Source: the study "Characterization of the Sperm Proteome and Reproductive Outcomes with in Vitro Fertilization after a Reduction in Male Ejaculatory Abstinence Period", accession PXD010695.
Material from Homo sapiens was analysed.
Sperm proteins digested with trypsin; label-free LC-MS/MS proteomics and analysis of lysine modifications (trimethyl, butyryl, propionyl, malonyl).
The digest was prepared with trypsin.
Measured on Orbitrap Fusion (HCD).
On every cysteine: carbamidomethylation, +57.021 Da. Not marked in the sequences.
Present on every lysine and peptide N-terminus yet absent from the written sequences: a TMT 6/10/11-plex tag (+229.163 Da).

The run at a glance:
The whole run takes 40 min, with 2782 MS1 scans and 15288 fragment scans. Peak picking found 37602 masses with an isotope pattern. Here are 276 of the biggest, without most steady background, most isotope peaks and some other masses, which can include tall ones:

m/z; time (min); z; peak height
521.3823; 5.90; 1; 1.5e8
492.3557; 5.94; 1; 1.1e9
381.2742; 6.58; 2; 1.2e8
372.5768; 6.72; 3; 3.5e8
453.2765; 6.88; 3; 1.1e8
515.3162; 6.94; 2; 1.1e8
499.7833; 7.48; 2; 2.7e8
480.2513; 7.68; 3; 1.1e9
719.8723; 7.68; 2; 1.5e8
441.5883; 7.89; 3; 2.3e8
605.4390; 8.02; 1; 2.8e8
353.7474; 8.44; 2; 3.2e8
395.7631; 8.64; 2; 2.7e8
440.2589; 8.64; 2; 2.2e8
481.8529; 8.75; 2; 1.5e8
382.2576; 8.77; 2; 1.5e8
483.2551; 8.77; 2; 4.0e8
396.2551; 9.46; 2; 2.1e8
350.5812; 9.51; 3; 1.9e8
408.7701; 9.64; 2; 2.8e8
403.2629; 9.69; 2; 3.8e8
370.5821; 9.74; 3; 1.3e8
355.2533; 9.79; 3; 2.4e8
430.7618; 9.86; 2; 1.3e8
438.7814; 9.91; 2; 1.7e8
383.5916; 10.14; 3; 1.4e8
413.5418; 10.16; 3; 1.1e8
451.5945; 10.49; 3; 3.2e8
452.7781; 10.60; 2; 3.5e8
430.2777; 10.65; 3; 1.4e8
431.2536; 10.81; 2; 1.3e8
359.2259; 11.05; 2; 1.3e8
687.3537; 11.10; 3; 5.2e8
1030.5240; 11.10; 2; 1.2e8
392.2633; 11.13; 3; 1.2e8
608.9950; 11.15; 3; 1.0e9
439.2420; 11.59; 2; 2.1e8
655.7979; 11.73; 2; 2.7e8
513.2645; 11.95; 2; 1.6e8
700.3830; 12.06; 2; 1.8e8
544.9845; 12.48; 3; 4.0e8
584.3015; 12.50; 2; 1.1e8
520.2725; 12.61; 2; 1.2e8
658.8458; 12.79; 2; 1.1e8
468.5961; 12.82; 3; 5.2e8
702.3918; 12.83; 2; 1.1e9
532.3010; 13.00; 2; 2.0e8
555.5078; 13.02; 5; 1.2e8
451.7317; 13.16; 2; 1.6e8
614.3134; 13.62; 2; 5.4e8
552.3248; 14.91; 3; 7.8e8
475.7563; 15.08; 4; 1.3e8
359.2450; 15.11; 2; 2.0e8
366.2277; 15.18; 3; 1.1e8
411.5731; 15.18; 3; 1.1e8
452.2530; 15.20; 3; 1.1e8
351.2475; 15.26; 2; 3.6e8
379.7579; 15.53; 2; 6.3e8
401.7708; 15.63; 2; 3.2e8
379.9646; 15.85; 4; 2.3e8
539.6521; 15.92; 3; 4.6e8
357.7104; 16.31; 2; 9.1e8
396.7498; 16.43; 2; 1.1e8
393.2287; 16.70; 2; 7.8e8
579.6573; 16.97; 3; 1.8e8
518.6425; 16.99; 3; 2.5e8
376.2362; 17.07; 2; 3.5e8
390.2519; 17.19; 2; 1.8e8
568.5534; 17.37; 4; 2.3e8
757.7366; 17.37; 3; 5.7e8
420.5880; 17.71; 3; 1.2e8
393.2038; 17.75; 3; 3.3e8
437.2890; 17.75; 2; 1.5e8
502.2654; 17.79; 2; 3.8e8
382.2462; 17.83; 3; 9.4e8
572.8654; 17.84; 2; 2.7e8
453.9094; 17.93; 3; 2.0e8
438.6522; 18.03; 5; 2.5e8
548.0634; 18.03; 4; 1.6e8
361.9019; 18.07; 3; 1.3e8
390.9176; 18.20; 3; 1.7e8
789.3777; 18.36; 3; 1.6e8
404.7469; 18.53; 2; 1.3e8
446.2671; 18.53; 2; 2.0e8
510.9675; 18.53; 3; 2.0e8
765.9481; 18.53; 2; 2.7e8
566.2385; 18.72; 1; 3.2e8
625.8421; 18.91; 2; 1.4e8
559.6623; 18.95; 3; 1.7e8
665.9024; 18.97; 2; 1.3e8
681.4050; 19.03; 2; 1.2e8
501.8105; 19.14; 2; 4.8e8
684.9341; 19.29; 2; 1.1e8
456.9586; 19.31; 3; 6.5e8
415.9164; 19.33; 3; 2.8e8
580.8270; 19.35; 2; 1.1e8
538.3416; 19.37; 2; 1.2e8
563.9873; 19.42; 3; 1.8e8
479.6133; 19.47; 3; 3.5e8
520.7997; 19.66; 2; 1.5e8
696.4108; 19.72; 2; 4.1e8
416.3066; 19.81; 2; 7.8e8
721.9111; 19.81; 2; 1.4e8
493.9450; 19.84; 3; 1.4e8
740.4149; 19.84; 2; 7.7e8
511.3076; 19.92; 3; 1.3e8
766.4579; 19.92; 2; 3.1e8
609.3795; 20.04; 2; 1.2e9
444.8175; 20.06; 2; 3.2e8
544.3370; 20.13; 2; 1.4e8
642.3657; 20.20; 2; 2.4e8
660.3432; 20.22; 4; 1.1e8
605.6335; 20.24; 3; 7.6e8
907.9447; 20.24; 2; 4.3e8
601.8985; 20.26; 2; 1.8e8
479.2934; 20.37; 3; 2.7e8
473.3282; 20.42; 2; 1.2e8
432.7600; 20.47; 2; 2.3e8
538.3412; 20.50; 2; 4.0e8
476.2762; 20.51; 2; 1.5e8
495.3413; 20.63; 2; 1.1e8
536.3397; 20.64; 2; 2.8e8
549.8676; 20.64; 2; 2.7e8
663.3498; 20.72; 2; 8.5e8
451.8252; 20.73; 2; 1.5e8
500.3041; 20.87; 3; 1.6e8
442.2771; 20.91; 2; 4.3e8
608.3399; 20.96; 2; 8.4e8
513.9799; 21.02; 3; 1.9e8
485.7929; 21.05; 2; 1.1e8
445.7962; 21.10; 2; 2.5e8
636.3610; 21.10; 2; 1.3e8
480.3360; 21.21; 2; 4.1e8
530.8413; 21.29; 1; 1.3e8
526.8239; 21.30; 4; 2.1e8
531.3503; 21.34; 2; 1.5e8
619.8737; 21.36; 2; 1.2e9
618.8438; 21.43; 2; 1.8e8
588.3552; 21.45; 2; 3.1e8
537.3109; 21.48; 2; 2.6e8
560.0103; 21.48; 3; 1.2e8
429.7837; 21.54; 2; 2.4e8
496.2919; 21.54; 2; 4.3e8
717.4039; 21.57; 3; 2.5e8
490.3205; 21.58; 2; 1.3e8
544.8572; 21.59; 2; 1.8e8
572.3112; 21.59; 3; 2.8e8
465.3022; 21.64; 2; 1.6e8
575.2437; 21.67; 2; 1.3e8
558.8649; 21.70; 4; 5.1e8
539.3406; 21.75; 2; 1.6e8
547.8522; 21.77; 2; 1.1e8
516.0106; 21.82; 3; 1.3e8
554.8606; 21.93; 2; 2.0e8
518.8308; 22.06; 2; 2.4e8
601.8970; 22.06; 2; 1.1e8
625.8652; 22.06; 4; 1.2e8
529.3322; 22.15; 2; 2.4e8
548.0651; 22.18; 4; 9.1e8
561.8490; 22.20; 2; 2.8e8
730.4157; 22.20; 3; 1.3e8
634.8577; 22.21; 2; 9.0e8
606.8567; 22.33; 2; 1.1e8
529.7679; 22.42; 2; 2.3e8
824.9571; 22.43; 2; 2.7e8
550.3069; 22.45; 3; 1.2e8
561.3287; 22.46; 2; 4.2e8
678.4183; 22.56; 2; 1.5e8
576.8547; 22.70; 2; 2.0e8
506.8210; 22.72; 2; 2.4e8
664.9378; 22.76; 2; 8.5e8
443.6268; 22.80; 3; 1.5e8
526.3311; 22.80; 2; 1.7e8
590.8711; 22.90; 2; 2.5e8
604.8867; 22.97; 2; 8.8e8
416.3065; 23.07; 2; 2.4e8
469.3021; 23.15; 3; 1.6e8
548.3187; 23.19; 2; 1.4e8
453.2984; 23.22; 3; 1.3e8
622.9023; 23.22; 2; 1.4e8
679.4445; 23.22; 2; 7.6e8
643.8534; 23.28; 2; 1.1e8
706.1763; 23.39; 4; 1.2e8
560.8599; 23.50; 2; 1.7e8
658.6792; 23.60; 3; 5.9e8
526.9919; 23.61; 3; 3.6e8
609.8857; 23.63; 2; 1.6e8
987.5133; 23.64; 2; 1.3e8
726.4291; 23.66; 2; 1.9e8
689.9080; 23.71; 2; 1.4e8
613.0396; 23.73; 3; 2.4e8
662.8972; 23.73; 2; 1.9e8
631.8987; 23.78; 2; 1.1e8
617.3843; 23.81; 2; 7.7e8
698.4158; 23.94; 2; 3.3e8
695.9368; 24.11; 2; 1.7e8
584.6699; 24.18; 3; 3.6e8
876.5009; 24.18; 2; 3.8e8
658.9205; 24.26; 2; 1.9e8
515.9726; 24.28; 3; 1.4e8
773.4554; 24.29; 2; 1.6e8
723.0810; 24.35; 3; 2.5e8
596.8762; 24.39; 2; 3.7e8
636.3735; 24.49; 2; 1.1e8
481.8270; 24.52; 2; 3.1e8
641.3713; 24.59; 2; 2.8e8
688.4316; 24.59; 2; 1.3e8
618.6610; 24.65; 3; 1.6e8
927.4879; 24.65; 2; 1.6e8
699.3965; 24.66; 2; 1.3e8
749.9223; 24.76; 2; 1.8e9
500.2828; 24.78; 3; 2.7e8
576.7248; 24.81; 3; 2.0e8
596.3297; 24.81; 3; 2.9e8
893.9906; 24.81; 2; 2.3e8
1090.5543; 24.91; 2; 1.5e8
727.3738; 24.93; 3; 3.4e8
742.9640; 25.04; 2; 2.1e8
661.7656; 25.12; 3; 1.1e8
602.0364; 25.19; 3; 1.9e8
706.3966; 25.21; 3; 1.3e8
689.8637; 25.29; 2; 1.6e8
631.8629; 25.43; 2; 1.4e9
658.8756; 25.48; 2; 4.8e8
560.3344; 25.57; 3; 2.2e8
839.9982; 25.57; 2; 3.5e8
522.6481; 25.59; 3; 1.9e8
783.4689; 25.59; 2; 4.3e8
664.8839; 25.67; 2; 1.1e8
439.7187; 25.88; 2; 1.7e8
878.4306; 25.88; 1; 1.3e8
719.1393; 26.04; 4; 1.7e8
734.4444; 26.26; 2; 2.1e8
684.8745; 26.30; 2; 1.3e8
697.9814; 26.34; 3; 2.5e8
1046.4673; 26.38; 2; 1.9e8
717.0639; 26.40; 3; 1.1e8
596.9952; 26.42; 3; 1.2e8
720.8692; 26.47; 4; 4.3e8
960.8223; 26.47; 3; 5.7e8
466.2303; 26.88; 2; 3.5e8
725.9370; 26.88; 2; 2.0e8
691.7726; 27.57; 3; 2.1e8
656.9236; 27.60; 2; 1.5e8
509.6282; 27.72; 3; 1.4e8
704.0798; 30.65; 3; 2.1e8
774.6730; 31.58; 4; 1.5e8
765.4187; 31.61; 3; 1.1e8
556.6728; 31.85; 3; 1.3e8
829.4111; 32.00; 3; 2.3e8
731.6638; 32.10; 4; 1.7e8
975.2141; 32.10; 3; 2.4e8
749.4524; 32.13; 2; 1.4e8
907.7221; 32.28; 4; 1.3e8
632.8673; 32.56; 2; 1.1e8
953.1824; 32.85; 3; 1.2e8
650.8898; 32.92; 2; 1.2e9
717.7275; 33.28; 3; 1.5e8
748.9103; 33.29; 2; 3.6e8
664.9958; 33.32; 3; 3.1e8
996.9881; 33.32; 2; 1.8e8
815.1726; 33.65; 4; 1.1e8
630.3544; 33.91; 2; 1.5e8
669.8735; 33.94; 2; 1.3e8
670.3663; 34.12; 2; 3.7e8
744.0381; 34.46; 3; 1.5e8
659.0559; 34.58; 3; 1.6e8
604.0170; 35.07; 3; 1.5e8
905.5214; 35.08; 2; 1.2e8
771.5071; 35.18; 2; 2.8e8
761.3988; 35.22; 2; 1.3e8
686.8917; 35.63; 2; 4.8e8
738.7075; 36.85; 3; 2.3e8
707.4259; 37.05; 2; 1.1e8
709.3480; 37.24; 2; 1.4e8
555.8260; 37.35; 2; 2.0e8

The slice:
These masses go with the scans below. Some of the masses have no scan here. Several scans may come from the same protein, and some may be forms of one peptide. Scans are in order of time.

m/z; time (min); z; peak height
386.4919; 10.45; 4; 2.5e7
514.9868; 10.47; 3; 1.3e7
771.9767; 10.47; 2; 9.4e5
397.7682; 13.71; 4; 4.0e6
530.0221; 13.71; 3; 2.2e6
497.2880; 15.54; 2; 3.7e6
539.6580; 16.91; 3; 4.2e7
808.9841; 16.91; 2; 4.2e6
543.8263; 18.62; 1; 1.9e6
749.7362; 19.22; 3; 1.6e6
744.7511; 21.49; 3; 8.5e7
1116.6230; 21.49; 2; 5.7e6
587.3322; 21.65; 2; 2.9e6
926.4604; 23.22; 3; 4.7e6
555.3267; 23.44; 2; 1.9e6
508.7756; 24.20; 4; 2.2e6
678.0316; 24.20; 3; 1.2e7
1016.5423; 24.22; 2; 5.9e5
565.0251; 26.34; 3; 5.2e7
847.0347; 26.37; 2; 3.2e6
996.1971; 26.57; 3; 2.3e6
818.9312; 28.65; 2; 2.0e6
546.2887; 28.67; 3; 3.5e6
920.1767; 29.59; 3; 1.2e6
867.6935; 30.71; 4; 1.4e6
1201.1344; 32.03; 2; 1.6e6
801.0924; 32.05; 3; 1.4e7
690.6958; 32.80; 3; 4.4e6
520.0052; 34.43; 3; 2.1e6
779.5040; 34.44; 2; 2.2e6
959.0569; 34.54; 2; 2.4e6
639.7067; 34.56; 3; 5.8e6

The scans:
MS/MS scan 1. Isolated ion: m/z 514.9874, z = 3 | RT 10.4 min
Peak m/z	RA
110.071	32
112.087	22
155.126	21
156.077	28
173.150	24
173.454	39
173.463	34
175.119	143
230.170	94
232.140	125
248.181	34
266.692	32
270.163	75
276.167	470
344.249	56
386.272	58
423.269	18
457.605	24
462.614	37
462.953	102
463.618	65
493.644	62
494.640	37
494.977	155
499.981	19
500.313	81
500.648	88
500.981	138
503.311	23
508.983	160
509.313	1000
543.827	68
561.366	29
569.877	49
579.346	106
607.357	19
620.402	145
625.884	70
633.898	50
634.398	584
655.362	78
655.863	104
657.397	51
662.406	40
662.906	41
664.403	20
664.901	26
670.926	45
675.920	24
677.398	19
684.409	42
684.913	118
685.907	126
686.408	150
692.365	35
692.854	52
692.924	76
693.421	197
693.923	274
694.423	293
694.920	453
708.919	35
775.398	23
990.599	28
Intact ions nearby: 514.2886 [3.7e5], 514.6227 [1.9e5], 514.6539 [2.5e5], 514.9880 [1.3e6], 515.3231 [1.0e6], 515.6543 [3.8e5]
Putative IDs:
1. RAPGGIKETR (fairly confident)
From: Myeloid leukemia factor 1 (MLF1, P58340)
Assignments: 509.313 parent-NH3^3; 634.398 b8^2; 276.167 y2; 508.983 parent-H2O^3; 175.119 y1; 579.346 y9^2; 230.170 whole tag; 625.884 b8-NH3^2; 543.827 y8^2; 386.272 b1; 569.877 b7^2; 561.366 b7-NH3^2; 675.920 b9-H2O^2; 112.087 imm. R-NH3

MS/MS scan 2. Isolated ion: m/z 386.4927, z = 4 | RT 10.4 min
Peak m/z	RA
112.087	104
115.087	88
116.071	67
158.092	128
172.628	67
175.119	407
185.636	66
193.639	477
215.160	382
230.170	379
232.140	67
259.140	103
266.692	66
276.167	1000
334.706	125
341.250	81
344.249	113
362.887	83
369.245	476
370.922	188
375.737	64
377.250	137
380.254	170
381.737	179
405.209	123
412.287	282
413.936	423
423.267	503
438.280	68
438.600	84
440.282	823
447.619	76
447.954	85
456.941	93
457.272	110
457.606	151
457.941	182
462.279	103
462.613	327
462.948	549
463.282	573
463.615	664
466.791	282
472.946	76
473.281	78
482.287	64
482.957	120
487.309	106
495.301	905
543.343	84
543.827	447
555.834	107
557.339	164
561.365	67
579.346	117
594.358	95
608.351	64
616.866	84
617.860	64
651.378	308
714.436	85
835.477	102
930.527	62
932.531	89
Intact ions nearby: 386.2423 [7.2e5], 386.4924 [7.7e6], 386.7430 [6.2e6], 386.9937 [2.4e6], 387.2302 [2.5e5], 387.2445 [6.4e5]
Same neutral mass as scan 1, in a different charge state and at about the same time. Recurring here: that scan's y1, y2, y8^2 and y9^2.
Putative IDs:
1. RAPGGIKETR (confident)
From: Myeloid leukemia factor 1 (MLF1, P58340)
Assignments: 276.167 y2; 495.301 y7^2; 440.282 b2-NH3; 423.267 b8^3; 193.639 b1^2; 543.827 y8^2; 175.119 y1; 230.170 whole tag; 651.378 b5-NH3; 466.791 y6^2; 381.737 y4^2; 380.254 b7^3; 158.092 y1-NH3; 334.706 b5^2; 405.209 y3; 579.346 y9^2; 487.309 int. KE; 112.087 imm. R-NH3; 259.140 y2-NH3; 594.358 b4-NH3; 362.887 y8^3; 438.280 y5^2; 561.365 b7-NH3^2

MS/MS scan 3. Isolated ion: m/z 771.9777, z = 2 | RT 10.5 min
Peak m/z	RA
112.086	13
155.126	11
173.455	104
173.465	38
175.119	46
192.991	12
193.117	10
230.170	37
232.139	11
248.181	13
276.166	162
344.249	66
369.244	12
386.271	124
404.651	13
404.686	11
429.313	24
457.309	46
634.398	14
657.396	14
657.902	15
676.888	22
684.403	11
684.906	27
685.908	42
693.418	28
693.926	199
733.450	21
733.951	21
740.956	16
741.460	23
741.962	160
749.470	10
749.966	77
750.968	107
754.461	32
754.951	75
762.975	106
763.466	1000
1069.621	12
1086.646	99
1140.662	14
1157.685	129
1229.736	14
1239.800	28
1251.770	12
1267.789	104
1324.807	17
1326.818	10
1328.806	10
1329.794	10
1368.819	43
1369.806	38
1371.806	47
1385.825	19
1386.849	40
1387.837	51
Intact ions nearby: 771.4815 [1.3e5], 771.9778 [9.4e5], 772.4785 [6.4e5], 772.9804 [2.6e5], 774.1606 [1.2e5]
Same neutral mass as scan 1, in a different charge state and at about the same time. The peaks in common include scan 1's b1, b8^2, y1 and y2.
Putative IDs:
1. RAPGGIKETR (fairly confident)
From: Myeloid leukemia factor 1 (MLF1, P58340)
Assignments: 763.466 parent-NH3^2; 276.166 y2; 1157.685 y9; 386.271 b1; 762.975 parent-H2O^2; 1267.789 b8; 1086.646 y8; 175.119 y1; 457.309 b2; 230.170 whole tag; 1239.800 a8; 429.313 a2; 1140.662 y9-NH3; 634.398 b8^2; 112.086 imm. R-NH3; 1069.621 y8-NH3

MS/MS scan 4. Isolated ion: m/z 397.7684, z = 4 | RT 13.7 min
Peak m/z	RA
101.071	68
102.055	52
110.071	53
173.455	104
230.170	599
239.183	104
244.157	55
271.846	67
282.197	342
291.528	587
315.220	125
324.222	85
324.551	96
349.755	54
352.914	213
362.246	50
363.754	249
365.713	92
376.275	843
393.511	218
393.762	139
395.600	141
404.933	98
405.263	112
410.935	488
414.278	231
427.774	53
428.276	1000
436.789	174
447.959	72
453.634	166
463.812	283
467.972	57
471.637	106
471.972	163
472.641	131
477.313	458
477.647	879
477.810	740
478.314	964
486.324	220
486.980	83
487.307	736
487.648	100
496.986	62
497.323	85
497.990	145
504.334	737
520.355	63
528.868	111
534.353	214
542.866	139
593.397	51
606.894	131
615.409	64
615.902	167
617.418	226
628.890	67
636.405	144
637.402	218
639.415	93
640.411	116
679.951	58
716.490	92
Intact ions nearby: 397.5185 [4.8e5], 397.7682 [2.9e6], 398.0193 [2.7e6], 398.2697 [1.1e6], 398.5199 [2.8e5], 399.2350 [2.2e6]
Putative IDs:
1. RKEVLQK (fairly confident)
From: Importin-7 (IPO7, O95373)
Assignments: 428.276 b3-NH3^2; 376.275 y1; 477.810 b4-NH3^2; 504.334 y2; 487.307 y2-NH3; 230.170 whole tag; 291.528 b3^3; 477.313 b4-H2O^2; 363.754 b2-NH3^2; 617.418 y3; 486.324 b4^2; 393.511 parent-NH3^4; 534.353 b5-NH3^2; 436.789 b3^2; 393.762 parent-NH3^4 13C; 542.866 b5^2; 606.894 b6^2; 405.263 b6^3 13C; 404.933 b6^3; 324.551 b4^3; 716.490 y4; 101.071 imm. Q; 244.157 y2-NH3^2; 102.055 imm. E; 362.246 b5^3

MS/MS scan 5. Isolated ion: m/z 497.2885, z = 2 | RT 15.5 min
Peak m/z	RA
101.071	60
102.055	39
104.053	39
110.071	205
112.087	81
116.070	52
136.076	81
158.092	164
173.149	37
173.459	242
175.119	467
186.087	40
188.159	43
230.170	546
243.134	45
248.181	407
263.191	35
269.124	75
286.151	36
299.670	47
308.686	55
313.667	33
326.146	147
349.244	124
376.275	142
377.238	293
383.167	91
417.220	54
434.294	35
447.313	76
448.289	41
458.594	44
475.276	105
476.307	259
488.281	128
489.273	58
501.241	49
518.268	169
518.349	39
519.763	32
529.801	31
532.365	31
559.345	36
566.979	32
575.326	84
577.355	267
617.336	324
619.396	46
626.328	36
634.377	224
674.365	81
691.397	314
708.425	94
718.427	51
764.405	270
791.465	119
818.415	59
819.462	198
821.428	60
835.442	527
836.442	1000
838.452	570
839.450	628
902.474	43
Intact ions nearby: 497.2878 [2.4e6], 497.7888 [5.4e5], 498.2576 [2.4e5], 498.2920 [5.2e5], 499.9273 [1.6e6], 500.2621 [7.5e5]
Putative IDs:
1. FVTGGQR (confident)
From: WD repeat-containing protein 26 (WDR26, Q9H7D7)
Assignments: 230.170 whole tag; 175.119 y1; 617.336 y6; 691.397 b5; 377.238 b1; 577.355 b3; 476.307 b2; 634.377 b4; 819.462 b6; 518.268 y5; 158.092 y1-NH3; 488.281 parent-H2O^2; 349.244 a1; 791.465 a6; 112.087 imm. R-NH3; 101.071 imm. Q; 417.220 y4; 501.241 y5-NH3; 559.345 b3-H2O; 286.151 y2-NH3

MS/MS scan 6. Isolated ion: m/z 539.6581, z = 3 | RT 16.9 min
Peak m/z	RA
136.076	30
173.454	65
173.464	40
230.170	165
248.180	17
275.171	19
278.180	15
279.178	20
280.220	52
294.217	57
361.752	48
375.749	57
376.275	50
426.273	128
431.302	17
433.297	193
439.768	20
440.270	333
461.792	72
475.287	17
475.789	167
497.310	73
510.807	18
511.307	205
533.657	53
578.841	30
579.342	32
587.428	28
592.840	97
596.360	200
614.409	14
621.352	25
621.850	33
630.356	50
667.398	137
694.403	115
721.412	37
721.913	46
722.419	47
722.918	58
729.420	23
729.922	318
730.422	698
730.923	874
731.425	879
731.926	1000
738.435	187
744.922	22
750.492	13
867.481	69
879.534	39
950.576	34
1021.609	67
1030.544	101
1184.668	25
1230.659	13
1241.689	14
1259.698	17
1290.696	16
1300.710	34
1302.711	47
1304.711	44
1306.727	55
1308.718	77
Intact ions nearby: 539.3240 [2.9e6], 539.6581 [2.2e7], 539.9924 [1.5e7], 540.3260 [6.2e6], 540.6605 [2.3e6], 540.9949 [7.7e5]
Putative IDs:
1. KYEAAYGK (confident)
From: Trifunctional enzyme subunit alpha, mitochondrial (HADHA, P40939)
Assignments: 440.270 b3^2; 511.307 b5^2; 596.360 y3; 433.297 y2; 738.435 y5; 475.789 b4^2; 230.170 whole tag; 667.398 y4; 1030.544 y7; 592.840 b6^2; 867.481 y6; 1021.609 b5; 294.217 b1^2; 375.749 b2^2; 533.657 parent-H2O^3; 376.275 y1; 879.534 b3; 721.412 y5-NH3; 950.576 b4; 621.850 b7^2 13C; 136.076 imm. Y; 587.428 b1; 621.352 b7^2; 1184.668 b6; 1241.689 b7; 750.492 b2

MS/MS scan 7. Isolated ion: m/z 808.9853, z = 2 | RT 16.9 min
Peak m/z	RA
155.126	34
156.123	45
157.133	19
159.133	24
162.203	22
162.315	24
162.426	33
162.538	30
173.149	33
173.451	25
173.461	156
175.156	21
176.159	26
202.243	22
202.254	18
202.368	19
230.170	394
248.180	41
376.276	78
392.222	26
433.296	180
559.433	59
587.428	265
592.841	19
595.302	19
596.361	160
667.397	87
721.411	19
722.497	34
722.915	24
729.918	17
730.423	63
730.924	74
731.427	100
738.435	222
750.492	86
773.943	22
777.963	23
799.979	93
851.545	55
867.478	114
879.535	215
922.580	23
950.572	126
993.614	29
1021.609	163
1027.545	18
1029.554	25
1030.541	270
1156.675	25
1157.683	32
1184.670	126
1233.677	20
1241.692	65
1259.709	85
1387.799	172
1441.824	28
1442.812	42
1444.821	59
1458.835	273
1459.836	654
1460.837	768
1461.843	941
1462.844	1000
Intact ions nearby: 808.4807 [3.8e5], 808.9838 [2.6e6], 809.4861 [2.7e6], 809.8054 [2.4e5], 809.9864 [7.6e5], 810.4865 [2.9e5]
The same neutral mass as scan 6, in a different charge state and at about the same time. Shared peaks include that scan's b7, y1, y2, y3, y4, y5, y6 and y7.
Putative IDs:
1. KYEAAYGK (confident)
From: Trifunctional enzyme subunit alpha, mitochondrial (HADHA, P40939)
Assignments: 230.170 whole tag; 1030.541 y7; 587.428 b1; 738.435 y5; 879.535 b3; 433.296 y2; 1021.609 b5; 596.361 y3; 1184.670 b6; 950.572 b4; 867.478 y6; 799.979 parent-H2O^2; 667.397 y4; 750.492 b2; 376.276 y1; 1241.692 b7; 559.433 a1; 851.545 a3; 722.497 a2; 1157.683 a6 13C; 993.614 a5; 1156.675 a6; 922.580 a4; 592.841 b6^2; 721.411 y5-NH3

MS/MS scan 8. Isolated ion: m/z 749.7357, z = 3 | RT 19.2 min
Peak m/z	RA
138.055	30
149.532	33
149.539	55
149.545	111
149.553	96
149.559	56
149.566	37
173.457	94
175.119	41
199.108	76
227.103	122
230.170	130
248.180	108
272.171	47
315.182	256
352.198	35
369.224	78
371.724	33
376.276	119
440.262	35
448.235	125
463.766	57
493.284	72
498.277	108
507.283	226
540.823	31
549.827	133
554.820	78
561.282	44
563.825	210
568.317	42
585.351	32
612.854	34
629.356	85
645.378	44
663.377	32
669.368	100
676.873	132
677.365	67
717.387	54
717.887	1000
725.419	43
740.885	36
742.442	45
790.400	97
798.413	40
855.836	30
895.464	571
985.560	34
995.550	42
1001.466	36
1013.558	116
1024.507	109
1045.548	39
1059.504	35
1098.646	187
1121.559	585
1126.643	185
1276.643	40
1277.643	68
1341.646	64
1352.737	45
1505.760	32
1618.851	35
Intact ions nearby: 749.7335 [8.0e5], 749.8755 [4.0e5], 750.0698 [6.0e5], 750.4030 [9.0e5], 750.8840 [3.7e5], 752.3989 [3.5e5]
Putative IDs:
1. RQDLPSSLPEPETQAPPR (confident)
From: Protein phosphatase 1F (PPM1F, P49593)
Assignments: 1121.559 y10; 895.464 y8; 315.182 b3^2; 507.283 b7^2; 563.825 b8^2; 1098.646 a8; 1126.643 b8; 676.873 b10^2; 230.170 whole tag; 448.235 y8^2; 227.103 int. PE; 1013.558 b7; 1024.507 y9; 498.277 b7-H2O^2; 669.368 y6; 629.356 b3; 369.224 y3; 554.820 b8-H2O^2; 199.108 int. PE-CO; 463.766 b6^2; 272.171 y2; 742.442 b4; 1352.737 b10; 561.282 y10^2; 725.419 b4-NH3; 995.550 b7-H2O; 568.317 y5; 175.119 y1; 798.413 y7; 440.262 y4; 352.198 y3-NH3; 1618.851 y15; 985.560 a7; 371.724 b4^2; 1505.760 y14

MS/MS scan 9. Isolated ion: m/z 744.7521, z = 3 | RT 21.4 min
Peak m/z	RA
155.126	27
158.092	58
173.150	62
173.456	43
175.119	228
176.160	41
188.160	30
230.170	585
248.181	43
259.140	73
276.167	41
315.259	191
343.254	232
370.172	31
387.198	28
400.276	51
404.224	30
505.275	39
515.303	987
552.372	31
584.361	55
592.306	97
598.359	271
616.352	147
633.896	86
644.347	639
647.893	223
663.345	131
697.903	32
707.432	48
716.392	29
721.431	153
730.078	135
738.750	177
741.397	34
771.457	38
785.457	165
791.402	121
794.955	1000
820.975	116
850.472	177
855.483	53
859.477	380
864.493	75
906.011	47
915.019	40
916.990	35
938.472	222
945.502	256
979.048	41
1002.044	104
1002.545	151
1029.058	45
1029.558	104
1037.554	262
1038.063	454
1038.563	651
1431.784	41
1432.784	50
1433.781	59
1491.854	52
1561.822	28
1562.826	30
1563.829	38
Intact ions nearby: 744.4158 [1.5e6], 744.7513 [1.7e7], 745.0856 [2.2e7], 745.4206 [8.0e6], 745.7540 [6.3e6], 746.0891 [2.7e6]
Putative IDs:
1. IGDEPPKVFQASTQTR (confident)
From: Myeloid leukemia factor 1 (MLF1, P58340)
Assignments: 794.955 y12^2; 515.303 b3; 644.347 b4; 230.170 whole tag; 859.477 y13^2; 598.359 b7^2; 945.502 y15^2; 343.254 b1; 175.119 y1; 647.893 b8^2; 938.472 y8; 315.259 a1; 738.750 parent-H2O^3; 850.472 y13-H2O^2; 785.457 b10^2; 721.431 b9^2; 616.352 a4; 663.345 y6; 791.402 y7; 820.975 b11^2; 592.306 y5; 864.493 b12^2; 259.140 y2-NH3; 158.092 y1-NH3; 855.483 b12-H2O^2; 1491.854 y11; 400.276 b2; 906.011 b13-H2O^2; 979.048 b14^2; 276.167 y2; 915.019 b13^2; 505.275 y4; 916.990 y14^2; 741.397 b5; 697.903 y10^2; 552.372 int. PPK; 404.224 y3; 387.198 y3-NH3

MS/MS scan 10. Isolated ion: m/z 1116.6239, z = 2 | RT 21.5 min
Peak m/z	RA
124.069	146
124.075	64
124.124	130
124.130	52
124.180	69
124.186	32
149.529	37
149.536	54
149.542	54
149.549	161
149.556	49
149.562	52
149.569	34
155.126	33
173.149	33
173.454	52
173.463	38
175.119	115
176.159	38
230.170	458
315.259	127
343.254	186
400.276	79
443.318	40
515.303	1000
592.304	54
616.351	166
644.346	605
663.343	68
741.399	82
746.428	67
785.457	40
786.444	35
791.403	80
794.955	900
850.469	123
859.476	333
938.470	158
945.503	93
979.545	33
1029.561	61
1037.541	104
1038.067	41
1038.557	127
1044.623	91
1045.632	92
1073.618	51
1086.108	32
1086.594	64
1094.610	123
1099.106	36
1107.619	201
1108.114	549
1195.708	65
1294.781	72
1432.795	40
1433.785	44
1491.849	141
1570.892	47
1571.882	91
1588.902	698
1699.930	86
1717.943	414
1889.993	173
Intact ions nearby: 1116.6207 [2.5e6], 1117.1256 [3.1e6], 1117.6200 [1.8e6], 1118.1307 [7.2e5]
Same neutral mass as scan 9, in a different charge state and at about the same time. Recurring here: scan 9's y5, y6, y7, y8, y11, y12^2, y13^2 and y15^2.
Putative IDs:
1. IGDEPPKVFQASTQTR (confident)
From: Myeloid leukemia factor 1 (MLF1, P58340)
Assignments: 515.303 b3; 794.955 y12^2; 1588.902 y12; 644.346 b4; 1108.114 parent-NH3^2; 230.170 whole tag; 1717.943 y13; 859.476 y13^2; 1107.619 parent-H2O^2; 343.254 b1; 1889.993 y15; 616.351 a4; 938.470 y8; 1491.849 y11; 315.259 a1; 850.469 y13-H2O^2; 175.119 y1; 1037.541 y9; 945.503 y15^2; 1571.882 y12-NH3; 1699.930 y13-H2O; 741.399 b5; 791.403 y7; 400.276 b2; 1294.781 b8; 663.343 y6; 746.428 y11^2; 1195.708 b7; 1029.561 b15^2; 592.304 y5; 1570.892 y12-H2O; 785.457 b10^2; 786.444 y12-NH3^2

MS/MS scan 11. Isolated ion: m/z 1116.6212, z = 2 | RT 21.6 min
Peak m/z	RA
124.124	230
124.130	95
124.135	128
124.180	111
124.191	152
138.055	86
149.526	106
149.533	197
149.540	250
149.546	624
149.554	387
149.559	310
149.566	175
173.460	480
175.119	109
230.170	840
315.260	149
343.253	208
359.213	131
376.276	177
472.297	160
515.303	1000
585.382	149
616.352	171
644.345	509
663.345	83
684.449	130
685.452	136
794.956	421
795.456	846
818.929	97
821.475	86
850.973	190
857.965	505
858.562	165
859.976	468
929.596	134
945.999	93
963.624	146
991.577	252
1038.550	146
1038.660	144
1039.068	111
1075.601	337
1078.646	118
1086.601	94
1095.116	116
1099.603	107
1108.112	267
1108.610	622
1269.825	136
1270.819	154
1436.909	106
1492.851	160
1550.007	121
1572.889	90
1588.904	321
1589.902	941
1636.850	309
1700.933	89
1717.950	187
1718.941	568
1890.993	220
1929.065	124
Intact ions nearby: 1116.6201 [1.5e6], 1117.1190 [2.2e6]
The same precursor as scan 10 and at about the same time. The peaks in common include scan 10's b1, b3, b4, y1, y6, y12, y12^2 and y13.
Putative IDs:
1. IGDEPPKVFQASTQTR (fairly confident)
From: Myeloid leukemia factor 1 (MLF1, P58340)
Assignments: 515.303 b3; 230.170 whole tag; 1108.610 parent-NH3^2 13C; 644.345 b4; 794.956 y12^2; 1588.904 y12; 1108.112 parent-NH3^2; 343.253 b1; 850.973 y13-NH3^2; 1717.950 y13; 616.352 a4; 315.260 a1; 175.119 y1; 1700.933 y13-NH3; 663.345 y6
Probable second peptide in the scan: EIIVIKDTEKK, charge 2, m/z 1116.72; its peaks: 376.276 y1; 472.297 b2; 585.382 b3; 684.449 b4; 963.624 y4; 1078.646 y5; 1269.825 b7

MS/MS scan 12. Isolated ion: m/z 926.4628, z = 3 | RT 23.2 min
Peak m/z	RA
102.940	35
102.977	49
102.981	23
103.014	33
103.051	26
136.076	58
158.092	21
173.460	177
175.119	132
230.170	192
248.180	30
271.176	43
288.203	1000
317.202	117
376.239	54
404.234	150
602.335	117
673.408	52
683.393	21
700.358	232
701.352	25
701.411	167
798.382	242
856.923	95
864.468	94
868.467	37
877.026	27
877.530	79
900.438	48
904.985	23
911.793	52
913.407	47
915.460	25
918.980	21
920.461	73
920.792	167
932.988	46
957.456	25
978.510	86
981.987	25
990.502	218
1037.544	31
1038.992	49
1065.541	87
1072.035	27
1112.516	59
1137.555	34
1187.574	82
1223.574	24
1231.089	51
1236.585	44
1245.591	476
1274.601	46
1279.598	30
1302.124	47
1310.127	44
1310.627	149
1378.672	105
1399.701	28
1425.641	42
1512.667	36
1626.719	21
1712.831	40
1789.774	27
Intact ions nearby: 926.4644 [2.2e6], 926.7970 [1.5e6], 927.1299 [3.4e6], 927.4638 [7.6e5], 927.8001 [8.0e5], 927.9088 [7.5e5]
Putative IDs:
1. SSPTVYNSPTDKEDYMTDLR (confident)
From: Transmembrane protein 209 (TMEM209, Q96SK2)
Assignments: 288.203 y2; 1245.591 b18^2; 798.382 y6; 700.358 y9^2; 990.502 b14^2; 230.170 whole tag; 920.792 parent-NH3^3; 404.234 b2; 175.119 y1; 602.335 b4; 317.202 b1; 1378.672 b11; 856.923 y12^2; 864.468 b6; 1065.541 b8; 978.510 b7; 1187.574 y18^2; 920.461 parent-H2O^3; 136.076 imm. Y; 376.239 a2; 1231.089 y19^2; 1038.992 y15^2; 900.438 y13^2; 913.407 y7; 1302.124 b19^2; 932.988 b13^2; 1236.585 b18-H2O^2; 271.176 y2-NH3; 1712.831 y12; 868.467 b12^2; 1137.555 b16^2; 1037.544 a8; 1399.701 y9; 1072.035 b15^2; 915.460 int. PTDKED; 981.987 b14-NH3^2; 957.456 y14^2; 683.393 b5-H2O; 158.092 y1-NH3

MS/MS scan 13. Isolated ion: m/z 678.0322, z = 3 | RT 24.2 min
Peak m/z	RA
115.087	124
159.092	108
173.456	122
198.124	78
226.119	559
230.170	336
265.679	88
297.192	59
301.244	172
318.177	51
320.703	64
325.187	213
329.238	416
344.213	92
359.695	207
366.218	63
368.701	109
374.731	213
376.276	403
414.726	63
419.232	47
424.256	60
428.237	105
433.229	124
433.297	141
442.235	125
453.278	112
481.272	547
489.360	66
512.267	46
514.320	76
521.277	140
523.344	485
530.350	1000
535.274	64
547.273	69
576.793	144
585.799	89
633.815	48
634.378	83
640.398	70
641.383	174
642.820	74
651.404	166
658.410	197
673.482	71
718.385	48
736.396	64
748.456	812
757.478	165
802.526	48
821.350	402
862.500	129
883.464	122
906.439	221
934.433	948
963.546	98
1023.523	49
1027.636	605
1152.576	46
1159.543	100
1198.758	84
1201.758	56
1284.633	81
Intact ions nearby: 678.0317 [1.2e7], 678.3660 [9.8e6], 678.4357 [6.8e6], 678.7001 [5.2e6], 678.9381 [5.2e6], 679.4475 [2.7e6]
Putative IDs:
1. NHPGTFWTNPQFK (confident)
From: Calpain-11 (CAPN11, Q9UMQ6)
Assignments: 748.456 y4; 481.272 b2; 523.344 y2; 376.276 y1; 230.170 whole tag; 374.731 y4^2; 359.695 b5-H2O^2; 651.404 y3; 576.793 b8-H2O^2; 862.500 y5; 442.235 b6^2; 433.229 b6-H2O^2; 883.464 b6; 453.278 a2; 368.701 b5^2; 159.092 imm. W; 963.546 y6; 344.213 b1; 585.799 b8^2; 634.378 y3-NH3; 1284.633 b9; 642.820 b9^2; 736.396 b5; 535.274 b7^2; 366.218 y4-NH3^2; 318.177 b4^2; 633.815 b9-H2O^2; 718.385 b5-H2O; 1152.576 b8-H2O
Probable second peptide in the scan: MADCGGLPQISQPAK, charge 3, m/z 677.70; its peaks: 547.273 b3; 821.350 b6; 934.433 b7; 1159.543 b9

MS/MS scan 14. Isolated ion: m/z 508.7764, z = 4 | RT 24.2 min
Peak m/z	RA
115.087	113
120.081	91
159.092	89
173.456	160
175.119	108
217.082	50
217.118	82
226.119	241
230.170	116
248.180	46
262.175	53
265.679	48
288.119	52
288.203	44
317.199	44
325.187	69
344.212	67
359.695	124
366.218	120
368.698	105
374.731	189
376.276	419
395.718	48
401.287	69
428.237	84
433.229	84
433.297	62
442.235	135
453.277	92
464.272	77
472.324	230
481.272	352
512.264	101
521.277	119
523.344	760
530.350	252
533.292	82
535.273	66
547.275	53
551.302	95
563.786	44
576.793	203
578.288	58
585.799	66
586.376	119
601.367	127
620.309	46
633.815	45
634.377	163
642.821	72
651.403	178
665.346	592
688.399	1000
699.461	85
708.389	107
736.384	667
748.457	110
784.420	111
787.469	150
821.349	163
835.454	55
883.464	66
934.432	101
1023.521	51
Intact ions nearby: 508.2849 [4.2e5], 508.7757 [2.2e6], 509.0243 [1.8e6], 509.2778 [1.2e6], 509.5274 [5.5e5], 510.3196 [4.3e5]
The same neutral mass as scan 13, in a different charge state and at about the same time. Recurring here: scan 13's b7^2, b8^2, b9^2, y1, y2, y3, y4 and y4^2.
Putative IDs:
1. NHPGTFWTNPQFK (confident)
From: Calpain-11 (CAPN11, Q9UMQ6)
Assignments: 523.344 y2; 376.276 y1; 481.272 b2; 226.119 int. PQ; 576.793 b8-H2O^2; 374.731 y4^2; 651.403 y3; 634.377 y3-NH3; 442.235 b6^2; 359.695 b5-H2O^2; 366.218 y4-NH3^2; 230.170 whole tag; 748.457 y4; 368.698 b5^2; 453.277 a2; 120.081 imm. F; 159.092 imm. W; 433.229 b6-H2O^2; 642.821 b9^2; 344.212 b1; 883.464 b6; 535.273 b7^2; 585.799 b8^2; 262.175 y2^2; 633.815 b9-H2O^2

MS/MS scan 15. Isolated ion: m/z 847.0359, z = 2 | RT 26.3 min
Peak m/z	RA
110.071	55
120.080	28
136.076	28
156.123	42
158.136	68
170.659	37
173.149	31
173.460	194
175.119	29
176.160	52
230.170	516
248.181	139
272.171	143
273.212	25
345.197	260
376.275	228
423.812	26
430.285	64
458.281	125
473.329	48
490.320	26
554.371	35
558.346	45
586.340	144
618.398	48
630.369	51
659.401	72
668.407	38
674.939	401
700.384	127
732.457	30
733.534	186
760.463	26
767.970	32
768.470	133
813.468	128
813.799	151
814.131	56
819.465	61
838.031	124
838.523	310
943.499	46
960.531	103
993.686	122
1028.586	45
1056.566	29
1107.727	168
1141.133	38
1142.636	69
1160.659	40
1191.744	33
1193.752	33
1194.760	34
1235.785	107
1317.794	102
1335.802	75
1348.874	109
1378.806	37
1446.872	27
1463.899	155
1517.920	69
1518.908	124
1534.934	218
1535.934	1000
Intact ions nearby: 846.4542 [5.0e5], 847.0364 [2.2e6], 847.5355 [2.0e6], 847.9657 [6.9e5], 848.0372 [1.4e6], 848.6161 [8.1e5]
Putative IDs:
1. DLQNFLKK (confident)
From: Protein S100-A9 (S100A9, P06702)
Assignments: 230.170 whole tag; 674.939 y7^2; 838.523 parent-NH3^2; 345.197 b1; 376.275 y1; 733.534 y2; 1107.727 y5; 586.340 b3; 700.384 b4; 458.281 b2; 838.031 parent-H2O^2; 993.686 y4; 1348.874 y7; 1235.785 y6; 960.531 b6; 1317.794 b7; 659.401 b7^2; 430.285 a2; 618.398 y6^2; 558.346 a3; 554.371 y5^2; 732.457 int. NFLK; 120.080 imm. F

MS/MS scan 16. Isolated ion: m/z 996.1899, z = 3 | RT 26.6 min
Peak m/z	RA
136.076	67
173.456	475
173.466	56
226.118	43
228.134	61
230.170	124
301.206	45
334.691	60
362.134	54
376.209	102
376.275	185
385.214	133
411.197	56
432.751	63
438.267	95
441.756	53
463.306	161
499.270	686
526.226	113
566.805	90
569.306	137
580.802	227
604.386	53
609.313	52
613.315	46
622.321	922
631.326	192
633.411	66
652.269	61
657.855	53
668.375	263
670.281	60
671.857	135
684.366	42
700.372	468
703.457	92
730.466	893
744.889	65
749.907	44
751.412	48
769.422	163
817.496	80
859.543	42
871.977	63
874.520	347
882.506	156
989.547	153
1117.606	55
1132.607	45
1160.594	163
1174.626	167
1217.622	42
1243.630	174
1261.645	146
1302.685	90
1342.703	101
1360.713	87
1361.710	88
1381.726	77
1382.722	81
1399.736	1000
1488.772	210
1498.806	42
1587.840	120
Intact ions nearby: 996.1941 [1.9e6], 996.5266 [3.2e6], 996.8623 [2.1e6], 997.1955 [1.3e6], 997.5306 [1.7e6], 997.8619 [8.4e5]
Putative IDs:
1. AHMVTLDYTVQVPGAGQDGSPGLSK (confident)
From: Glycine N-methyltransferase (GNMT, Q14749)
Assignments: 1399.736 y13; 622.321 b9-H2O^2; 730.466 y5; 499.270 b7^2; 700.372 y13^2; 874.520 y7; 668.375 b4; 580.802 b8^2; 1488.772 b11; 631.326 b9^2; 376.275 y1; 1243.630 b9-H2O; 1174.626 y10; 769.422 b5; 1160.594 b8; 463.306 y2; 882.506 b6; 989.547 y8; 1261.645 b9; 569.306 b3; 671.857 b10-H2O^2; 385.214 b5^2; 230.170 whole tag; 1587.840 b12; 526.226 int. PGAGQD; 376.209 b5-H2O^2; 1342.703 b10-H2O; 438.267 b2; 1302.685 y12; 1361.710 b10 13C; 1360.713 b10; 1382.722 y13-NH3; 817.496 y6; 1381.726 y13-H2O; 136.076 imm. Y; 633.411 y4; 744.889 b11^2; 432.751 b6-H2O^2; 228.134 int. VQ; 334.691 b4^2; 411.197 int. PGAGQ; 1117.606 y9; 441.756 b6^2; 751.412 b5-H2O; 301.206 b1; 1132.607 a8; 749.907 y14^2; 226.118 int. PGA; 1498.806 y14

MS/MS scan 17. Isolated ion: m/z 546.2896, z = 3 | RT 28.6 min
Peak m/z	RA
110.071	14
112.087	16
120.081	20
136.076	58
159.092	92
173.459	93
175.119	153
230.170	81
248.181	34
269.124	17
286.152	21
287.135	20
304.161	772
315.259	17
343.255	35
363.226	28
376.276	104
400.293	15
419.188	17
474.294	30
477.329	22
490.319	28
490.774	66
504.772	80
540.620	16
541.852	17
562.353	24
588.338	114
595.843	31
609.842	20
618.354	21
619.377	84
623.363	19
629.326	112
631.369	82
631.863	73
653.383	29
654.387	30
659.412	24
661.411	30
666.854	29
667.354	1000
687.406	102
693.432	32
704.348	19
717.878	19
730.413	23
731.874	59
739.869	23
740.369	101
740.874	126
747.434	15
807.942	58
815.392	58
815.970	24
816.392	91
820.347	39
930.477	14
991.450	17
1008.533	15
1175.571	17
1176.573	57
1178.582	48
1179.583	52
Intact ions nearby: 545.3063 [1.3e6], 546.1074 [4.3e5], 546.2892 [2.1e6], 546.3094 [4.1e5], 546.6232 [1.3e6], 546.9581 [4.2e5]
Putative IDs:
1. IMNVIGEPIDER with a sodium ion in place of a proton (+21.982 Da); the site is not settled (fairly confident)
From: ATP synthase F(1) complex subunit beta, mitochondrial (ATP5F1B, P06576)
Assignments: 304.161 y2; 175.119 y1; 588.338 b3; 629.326 y5; 687.406 b4; 230.170 whole tag; 820.347 y7-NH3; 343.255 b1; 474.294 b2; 659.412 a4; 286.152 y2-H2O; 287.135 y2-NH3; 419.188 y3; 315.259 a1; 112.087 imm. R-NH3; 540.620 parent-NH3^3; 1008.533 b7

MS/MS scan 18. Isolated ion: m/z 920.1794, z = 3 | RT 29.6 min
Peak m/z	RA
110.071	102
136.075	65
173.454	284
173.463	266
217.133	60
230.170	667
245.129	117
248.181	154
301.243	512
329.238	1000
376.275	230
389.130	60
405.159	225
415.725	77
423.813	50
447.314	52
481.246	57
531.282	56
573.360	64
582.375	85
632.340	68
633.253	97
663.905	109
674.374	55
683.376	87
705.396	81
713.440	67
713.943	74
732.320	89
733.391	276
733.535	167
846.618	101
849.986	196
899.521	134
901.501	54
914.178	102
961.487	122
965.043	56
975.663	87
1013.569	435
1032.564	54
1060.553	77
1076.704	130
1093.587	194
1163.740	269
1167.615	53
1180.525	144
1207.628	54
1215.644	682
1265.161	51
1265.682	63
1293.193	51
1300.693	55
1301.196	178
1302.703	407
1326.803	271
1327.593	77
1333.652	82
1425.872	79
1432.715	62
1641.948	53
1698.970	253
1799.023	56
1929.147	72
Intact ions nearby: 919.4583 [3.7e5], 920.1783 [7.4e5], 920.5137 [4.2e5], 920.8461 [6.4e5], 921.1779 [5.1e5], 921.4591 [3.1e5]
Putative IDs:
1. VPFCPMVGSEVYSTEIKK (confident)
From: RuvB-like 1 (RUVBL1, Q9Y265)
Assignments: 329.238 b1; 1215.644 y17^2; 230.170 whole tag; 301.243 a1; 1013.569 y14^2; 733.391 b4; 1326.803 y7; 1163.740 y6; 1698.970 y11; 376.275 y1; 405.159 int. PFC; 849.986 y11^2; 1093.587 y15^2; 733.535 y2; 899.521 y12^2; 1076.704 y5; 961.487 b6; 245.129 int. PF; 663.905 y7^2; 914.178 parent-H2O^3; 846.618 y3; 633.253 int. PFCPM; 732.320 int. PFCPMV; 975.663 y4; 582.375 y6^2; 1333.652 b10; 705.396 a4; 1425.872 y8; 1060.553 b7; 713.943 y8^2 13C; 713.440 y8^2; 136.075 imm. Y; 573.360 b3; 1432.715 b11; 389.130 int. CPM; 217.133 int. PF-CO; 965.043 y13^2; 1032.564 a7; 1641.948 y10; 423.813 y3^2

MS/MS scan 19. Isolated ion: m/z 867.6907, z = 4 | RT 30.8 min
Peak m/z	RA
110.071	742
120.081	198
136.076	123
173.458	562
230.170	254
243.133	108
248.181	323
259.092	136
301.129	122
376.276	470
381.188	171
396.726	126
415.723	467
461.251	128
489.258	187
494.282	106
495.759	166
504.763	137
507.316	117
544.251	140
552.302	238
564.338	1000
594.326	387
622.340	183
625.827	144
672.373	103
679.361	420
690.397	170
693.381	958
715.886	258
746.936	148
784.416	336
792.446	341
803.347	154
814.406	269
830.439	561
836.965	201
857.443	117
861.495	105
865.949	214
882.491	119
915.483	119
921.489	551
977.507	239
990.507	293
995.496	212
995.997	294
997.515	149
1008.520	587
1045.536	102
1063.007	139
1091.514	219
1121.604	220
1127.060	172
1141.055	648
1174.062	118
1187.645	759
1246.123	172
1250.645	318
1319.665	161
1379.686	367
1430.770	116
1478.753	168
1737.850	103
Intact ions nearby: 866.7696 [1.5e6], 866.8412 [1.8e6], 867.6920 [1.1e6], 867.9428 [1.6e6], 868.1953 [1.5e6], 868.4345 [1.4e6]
Putative IDs:
1. TYQGLESLEEVCVYHSGVPIFHEGMK (confident)
From: Cysteine and histidine-rich domain-containing protein 1 (CHORDC1, Q9UHD1)
Assignments: 564.338 y3; 693.381 y4; 1187.645 y8; 110.071 imm. H; 1141.055 b18^2; 1008.520 b7; 830.439 y5; 921.489 b6; 376.276 y1; 415.723 y5^2; 679.361 b4; 594.326 y8^2; 1379.686 b10; 792.446 b5; 784.416 y12^2; 1250.645 b9; 995.997 y15^2 13C; 990.507 b7-H2O; 715.886 y11^2; 230.170 whole tag; 977.507 y6; 1121.604 b8; 1091.514 b17^2; 865.949 y13^2; 995.496 y15^2; 120.081 imm. F; 489.258 y6^2; 622.340 b3; 1246.123 b20^2; 381.188 int. HSGV; 1478.753 b11; 1319.665 b21^2; 1063.007 b16^2; 259.092 int. EE; 136.076 imm. Y; 301.129 int. YH; 915.483 y14^2; 507.316 y2; 1430.770 y11; 243.133 int. LE; 494.282 b2; 1737.850 b13; 672.373 y10^2

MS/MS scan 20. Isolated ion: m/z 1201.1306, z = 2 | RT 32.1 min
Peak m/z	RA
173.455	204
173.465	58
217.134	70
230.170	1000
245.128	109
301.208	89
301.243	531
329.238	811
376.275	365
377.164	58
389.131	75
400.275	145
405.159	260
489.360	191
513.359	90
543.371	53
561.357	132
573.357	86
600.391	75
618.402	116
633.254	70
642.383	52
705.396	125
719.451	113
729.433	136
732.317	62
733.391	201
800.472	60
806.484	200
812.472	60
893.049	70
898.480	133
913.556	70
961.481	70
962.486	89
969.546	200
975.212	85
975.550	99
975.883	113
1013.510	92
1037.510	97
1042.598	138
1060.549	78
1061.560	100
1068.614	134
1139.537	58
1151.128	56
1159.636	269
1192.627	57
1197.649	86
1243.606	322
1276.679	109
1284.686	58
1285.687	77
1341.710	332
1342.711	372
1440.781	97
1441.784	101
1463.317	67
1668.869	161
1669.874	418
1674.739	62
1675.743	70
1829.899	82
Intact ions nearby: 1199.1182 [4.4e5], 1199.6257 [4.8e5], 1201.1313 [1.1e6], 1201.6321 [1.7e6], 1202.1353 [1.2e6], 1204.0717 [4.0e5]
Against scan 18, the neutral mass is about 357.27 Da lighter. The peaks in common include scan 18's b1, b3, b4, b6, b7 and y1. Shifted by that mass: that scan's y3 to 489.360 (y2 here), y4 to 618.402 (y3 here), y5 to 719.451 (y4 here), y6 to 806.484 (y5 here), y7 to 969.546 (y6 here).
Putative IDs:
1. VPFCPMVGSEVYSTEIK (confident)
From: RuvB-like 1 (RUVBL1, Q9Y265)
Assignments: 230.170 whole tag; 329.238 b1; 301.243 a1; 1342.711 y10 13C; 376.275 y1; 1341.710 y10; 405.159 int. PFC; 733.391 b4; 806.484 y5; 969.546 y6; 489.360 y2; 1668.869 y13; 1068.614 y7; 705.396 a4; 618.402 y3; 719.451 y4; 1441.784 y11 13C; 1061.560 b7 13C; 1440.781 y11; 573.357 b3; 1197.649 y8; 1060.549 b7; 1285.687 y9 13C; 389.131 int. CPM; 600.391 y3-H2O; 633.254 int. PFCPM; 961.481 b6; 732.317 int. PFCPMV; 1284.686 y9; 1192.627 parent-NH3^2

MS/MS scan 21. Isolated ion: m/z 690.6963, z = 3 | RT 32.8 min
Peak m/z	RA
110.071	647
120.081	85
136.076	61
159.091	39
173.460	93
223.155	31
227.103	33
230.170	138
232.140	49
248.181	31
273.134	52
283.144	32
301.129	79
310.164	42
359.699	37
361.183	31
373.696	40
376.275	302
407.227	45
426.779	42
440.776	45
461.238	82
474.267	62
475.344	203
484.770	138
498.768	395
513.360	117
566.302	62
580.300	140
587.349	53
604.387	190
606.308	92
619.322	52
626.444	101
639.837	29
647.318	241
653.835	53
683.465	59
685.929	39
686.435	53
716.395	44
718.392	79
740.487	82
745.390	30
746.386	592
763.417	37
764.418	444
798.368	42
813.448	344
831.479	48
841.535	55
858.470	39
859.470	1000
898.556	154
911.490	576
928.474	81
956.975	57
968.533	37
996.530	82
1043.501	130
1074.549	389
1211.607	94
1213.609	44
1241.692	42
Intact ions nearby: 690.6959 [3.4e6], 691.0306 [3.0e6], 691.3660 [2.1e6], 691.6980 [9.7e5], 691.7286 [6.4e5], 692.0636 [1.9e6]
Putative IDs:
1. ACWVLHYFCEVK (confident)
From: Importin-7 (IPO7, O95373)
Assignments: 859.470 b5; 110.071 imm. H; 746.386 b4; 911.490 y5; 764.418 y4; 498.768 b6^2; 1074.549 y6; 376.275 y1; 647.318 b3; 475.344 y2; 604.387 y3; 580.300 b7^2; 230.170 whole tag; 1211.607 y7; 606.308 y7^2; 120.081 imm. F; 461.238 b2; 996.530 b6; 301.129 int. HY; 718.392 a4; 136.076 imm. Y; 653.835 b8^2; 619.322 a3; 273.134 int. HY-CO; 831.479 a5; 798.368 b10^2; 159.091 imm. W; 968.533 a6

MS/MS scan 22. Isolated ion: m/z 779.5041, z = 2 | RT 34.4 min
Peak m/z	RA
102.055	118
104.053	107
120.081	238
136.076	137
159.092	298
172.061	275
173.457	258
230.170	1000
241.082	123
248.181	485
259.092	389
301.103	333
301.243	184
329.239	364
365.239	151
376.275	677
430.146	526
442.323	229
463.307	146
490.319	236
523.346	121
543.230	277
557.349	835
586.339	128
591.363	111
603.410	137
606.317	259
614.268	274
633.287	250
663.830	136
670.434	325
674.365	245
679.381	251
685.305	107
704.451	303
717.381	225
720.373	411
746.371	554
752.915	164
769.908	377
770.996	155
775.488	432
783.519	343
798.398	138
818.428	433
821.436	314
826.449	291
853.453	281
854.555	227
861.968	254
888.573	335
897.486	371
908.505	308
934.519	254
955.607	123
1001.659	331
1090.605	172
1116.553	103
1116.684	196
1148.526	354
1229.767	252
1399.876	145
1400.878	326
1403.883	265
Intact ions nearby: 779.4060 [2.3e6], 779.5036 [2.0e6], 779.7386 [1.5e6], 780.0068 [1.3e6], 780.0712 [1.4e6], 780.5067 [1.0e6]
Putative IDs:
1. VLDIIATINK (confident)
From: Beta-hexosaminidase subunit beta (HEXB, P07686)
Assignments: 230.170 whole tag; 557.349 b3; 376.275 y1; 775.488 y5; 329.239 b1; 783.519 b5; 888.573 y6; 1001.659 y7; 670.434 b4; 704.451 y4; 1229.767 y9; 490.319 y2; 442.323 b2; 854.555 b6; 1116.684 y8; 301.243 a1; 770.996 parent-NH3^2; 955.607 b7

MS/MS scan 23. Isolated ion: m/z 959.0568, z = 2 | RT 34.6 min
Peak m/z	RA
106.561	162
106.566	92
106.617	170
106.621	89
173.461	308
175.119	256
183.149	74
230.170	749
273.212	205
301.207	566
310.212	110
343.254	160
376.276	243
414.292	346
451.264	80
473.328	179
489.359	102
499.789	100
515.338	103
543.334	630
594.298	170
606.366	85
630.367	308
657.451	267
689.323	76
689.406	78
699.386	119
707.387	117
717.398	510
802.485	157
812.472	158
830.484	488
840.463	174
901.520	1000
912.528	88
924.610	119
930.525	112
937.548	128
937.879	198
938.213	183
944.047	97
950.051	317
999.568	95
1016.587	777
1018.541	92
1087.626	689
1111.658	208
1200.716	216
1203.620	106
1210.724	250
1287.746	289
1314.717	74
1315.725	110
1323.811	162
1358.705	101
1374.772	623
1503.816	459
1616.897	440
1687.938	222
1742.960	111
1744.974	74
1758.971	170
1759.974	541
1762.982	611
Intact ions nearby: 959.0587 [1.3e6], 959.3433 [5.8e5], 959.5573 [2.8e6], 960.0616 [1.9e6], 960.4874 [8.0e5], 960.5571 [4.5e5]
Putative IDs:
1. ALESSIAPIVIFASNR (confident)
From: RuvB-like 1 (RUVBL1, Q9Y265)
Assignments: 901.520 b7; 1016.587 y9; 230.170 whole tag; 1087.626 y10; 543.334 b3; 1374.772 y13; 301.207 b1; 717.398 b5; 830.484 b6; 1503.816 y14; 1616.897 y15; 414.292 b2; 950.051 parent-H2O^2; 630.367 b4; 1287.746 y12; 175.119 y1; 1210.724 b10; 1200.716 y11; 1111.658 b9; 273.212 a1; 594.298 y5; 1323.811 b11; 812.472 b6-H2O; 802.485 a6; 699.386 b5-H2O; 707.387 y6; 310.212 int. PIV; 515.338 a3; 499.789 y9-H2O^2; 999.568 y9-NH3; 451.264 y8-H2O^2; 689.406 a5

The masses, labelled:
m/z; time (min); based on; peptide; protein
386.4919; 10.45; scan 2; RAPGGIKETR; MLF1
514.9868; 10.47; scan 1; RAPGGIKETR; MLF1
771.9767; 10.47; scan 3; RAPGGIKETR; MLF1
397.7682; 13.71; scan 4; RKEVLQK; IPO7
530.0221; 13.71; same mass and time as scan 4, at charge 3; RKEVLQK; IPO7
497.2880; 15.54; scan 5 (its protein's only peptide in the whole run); FVTGGQR; WDR26 (rests on one peptide)
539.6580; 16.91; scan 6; KYEAAYGK; HADHA
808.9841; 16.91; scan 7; KYEAAYGK; HADHA
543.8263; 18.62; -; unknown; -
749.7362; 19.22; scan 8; RQDLPSSLPEPETQAPPR; PPM1F
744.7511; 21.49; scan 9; IGDEPPKVFQASTQTR; MLF1
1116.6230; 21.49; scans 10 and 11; IGDEPPKVFQASTQTR; MLF1
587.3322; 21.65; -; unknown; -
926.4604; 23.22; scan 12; SSPTVYNSPTDKEDYMTDLR; TMEM209
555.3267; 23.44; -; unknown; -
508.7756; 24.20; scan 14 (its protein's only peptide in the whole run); NHPGTFWTNPQFK; CAPN11 (rests on one peptide)
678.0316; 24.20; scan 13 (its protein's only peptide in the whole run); NHPGTFWTNPQFK; CAPN11 (rests on one peptide)
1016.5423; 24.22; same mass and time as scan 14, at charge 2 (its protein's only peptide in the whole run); NHPGTFWTNPQFK; CAPN11 (rests on one peptide)
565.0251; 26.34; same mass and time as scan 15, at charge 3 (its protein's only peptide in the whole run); DLQNFLKK; S100A9 (rests on one peptide)
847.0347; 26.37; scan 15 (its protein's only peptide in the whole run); DLQNFLKK; S100A9 (rests on one peptide)
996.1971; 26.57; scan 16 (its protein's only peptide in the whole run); AHMVTLDYTVQVPGAGQDGSPGLSK; GNMT (rests on one peptide)
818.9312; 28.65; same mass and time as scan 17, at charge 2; IMNVIGEPIDER with a sodium ion in place of a proton (+21.982 Da) (unlocalised); ATP5F1B
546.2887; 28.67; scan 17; IMNVIGEPIDER and a sodium ion in place of a proton (+21.982 Da), position not fixed by the fragments; ATP5F1B
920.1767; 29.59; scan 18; VPFCPMVGSEVYSTEIKK; RUVBL1
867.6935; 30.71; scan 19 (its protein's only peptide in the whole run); TYQGLESLEEVCVYHSGVPIFHEGMK; CHORDC1 (rests on one peptide)
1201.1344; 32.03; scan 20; VPFCPMVGSEVYSTEIK; RUVBL1
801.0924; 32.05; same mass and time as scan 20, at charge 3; VPFCPMVGSEVYSTEIK; RUVBL1
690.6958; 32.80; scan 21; ACWVLHYFCEVK; IPO7
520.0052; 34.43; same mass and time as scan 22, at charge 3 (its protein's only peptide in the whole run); VLDIIATINK; HEXB (rests on one peptide)
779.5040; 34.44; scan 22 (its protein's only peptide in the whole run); VLDIIATINK; HEXB (rests on one peptide)
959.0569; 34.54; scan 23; ALESSIAPIVIFASNR; RUVBL1
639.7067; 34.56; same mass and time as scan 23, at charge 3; ALESSIAPIVIFASNR; RUVBL1

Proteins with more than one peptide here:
- Scans 1, 2, 3, 9, 10 and 11: 2 peptides of Myeloid leukemia factor 1 (MLF1, P58340). These scans cover residues 116-141 of its 268 residues.
- Scans 4 and 21: 2 peptides of Importin-7 (IPO7, O95373). These scans cover residues 404-410 and 476-487 of its 1038 residues.
- Scans 18, 20 and 23: 3 peptides of RuvB-like 1 (RUVBL1, Q9Y265). These scans cover residues 91-108 and 318-333 of its 456 residues.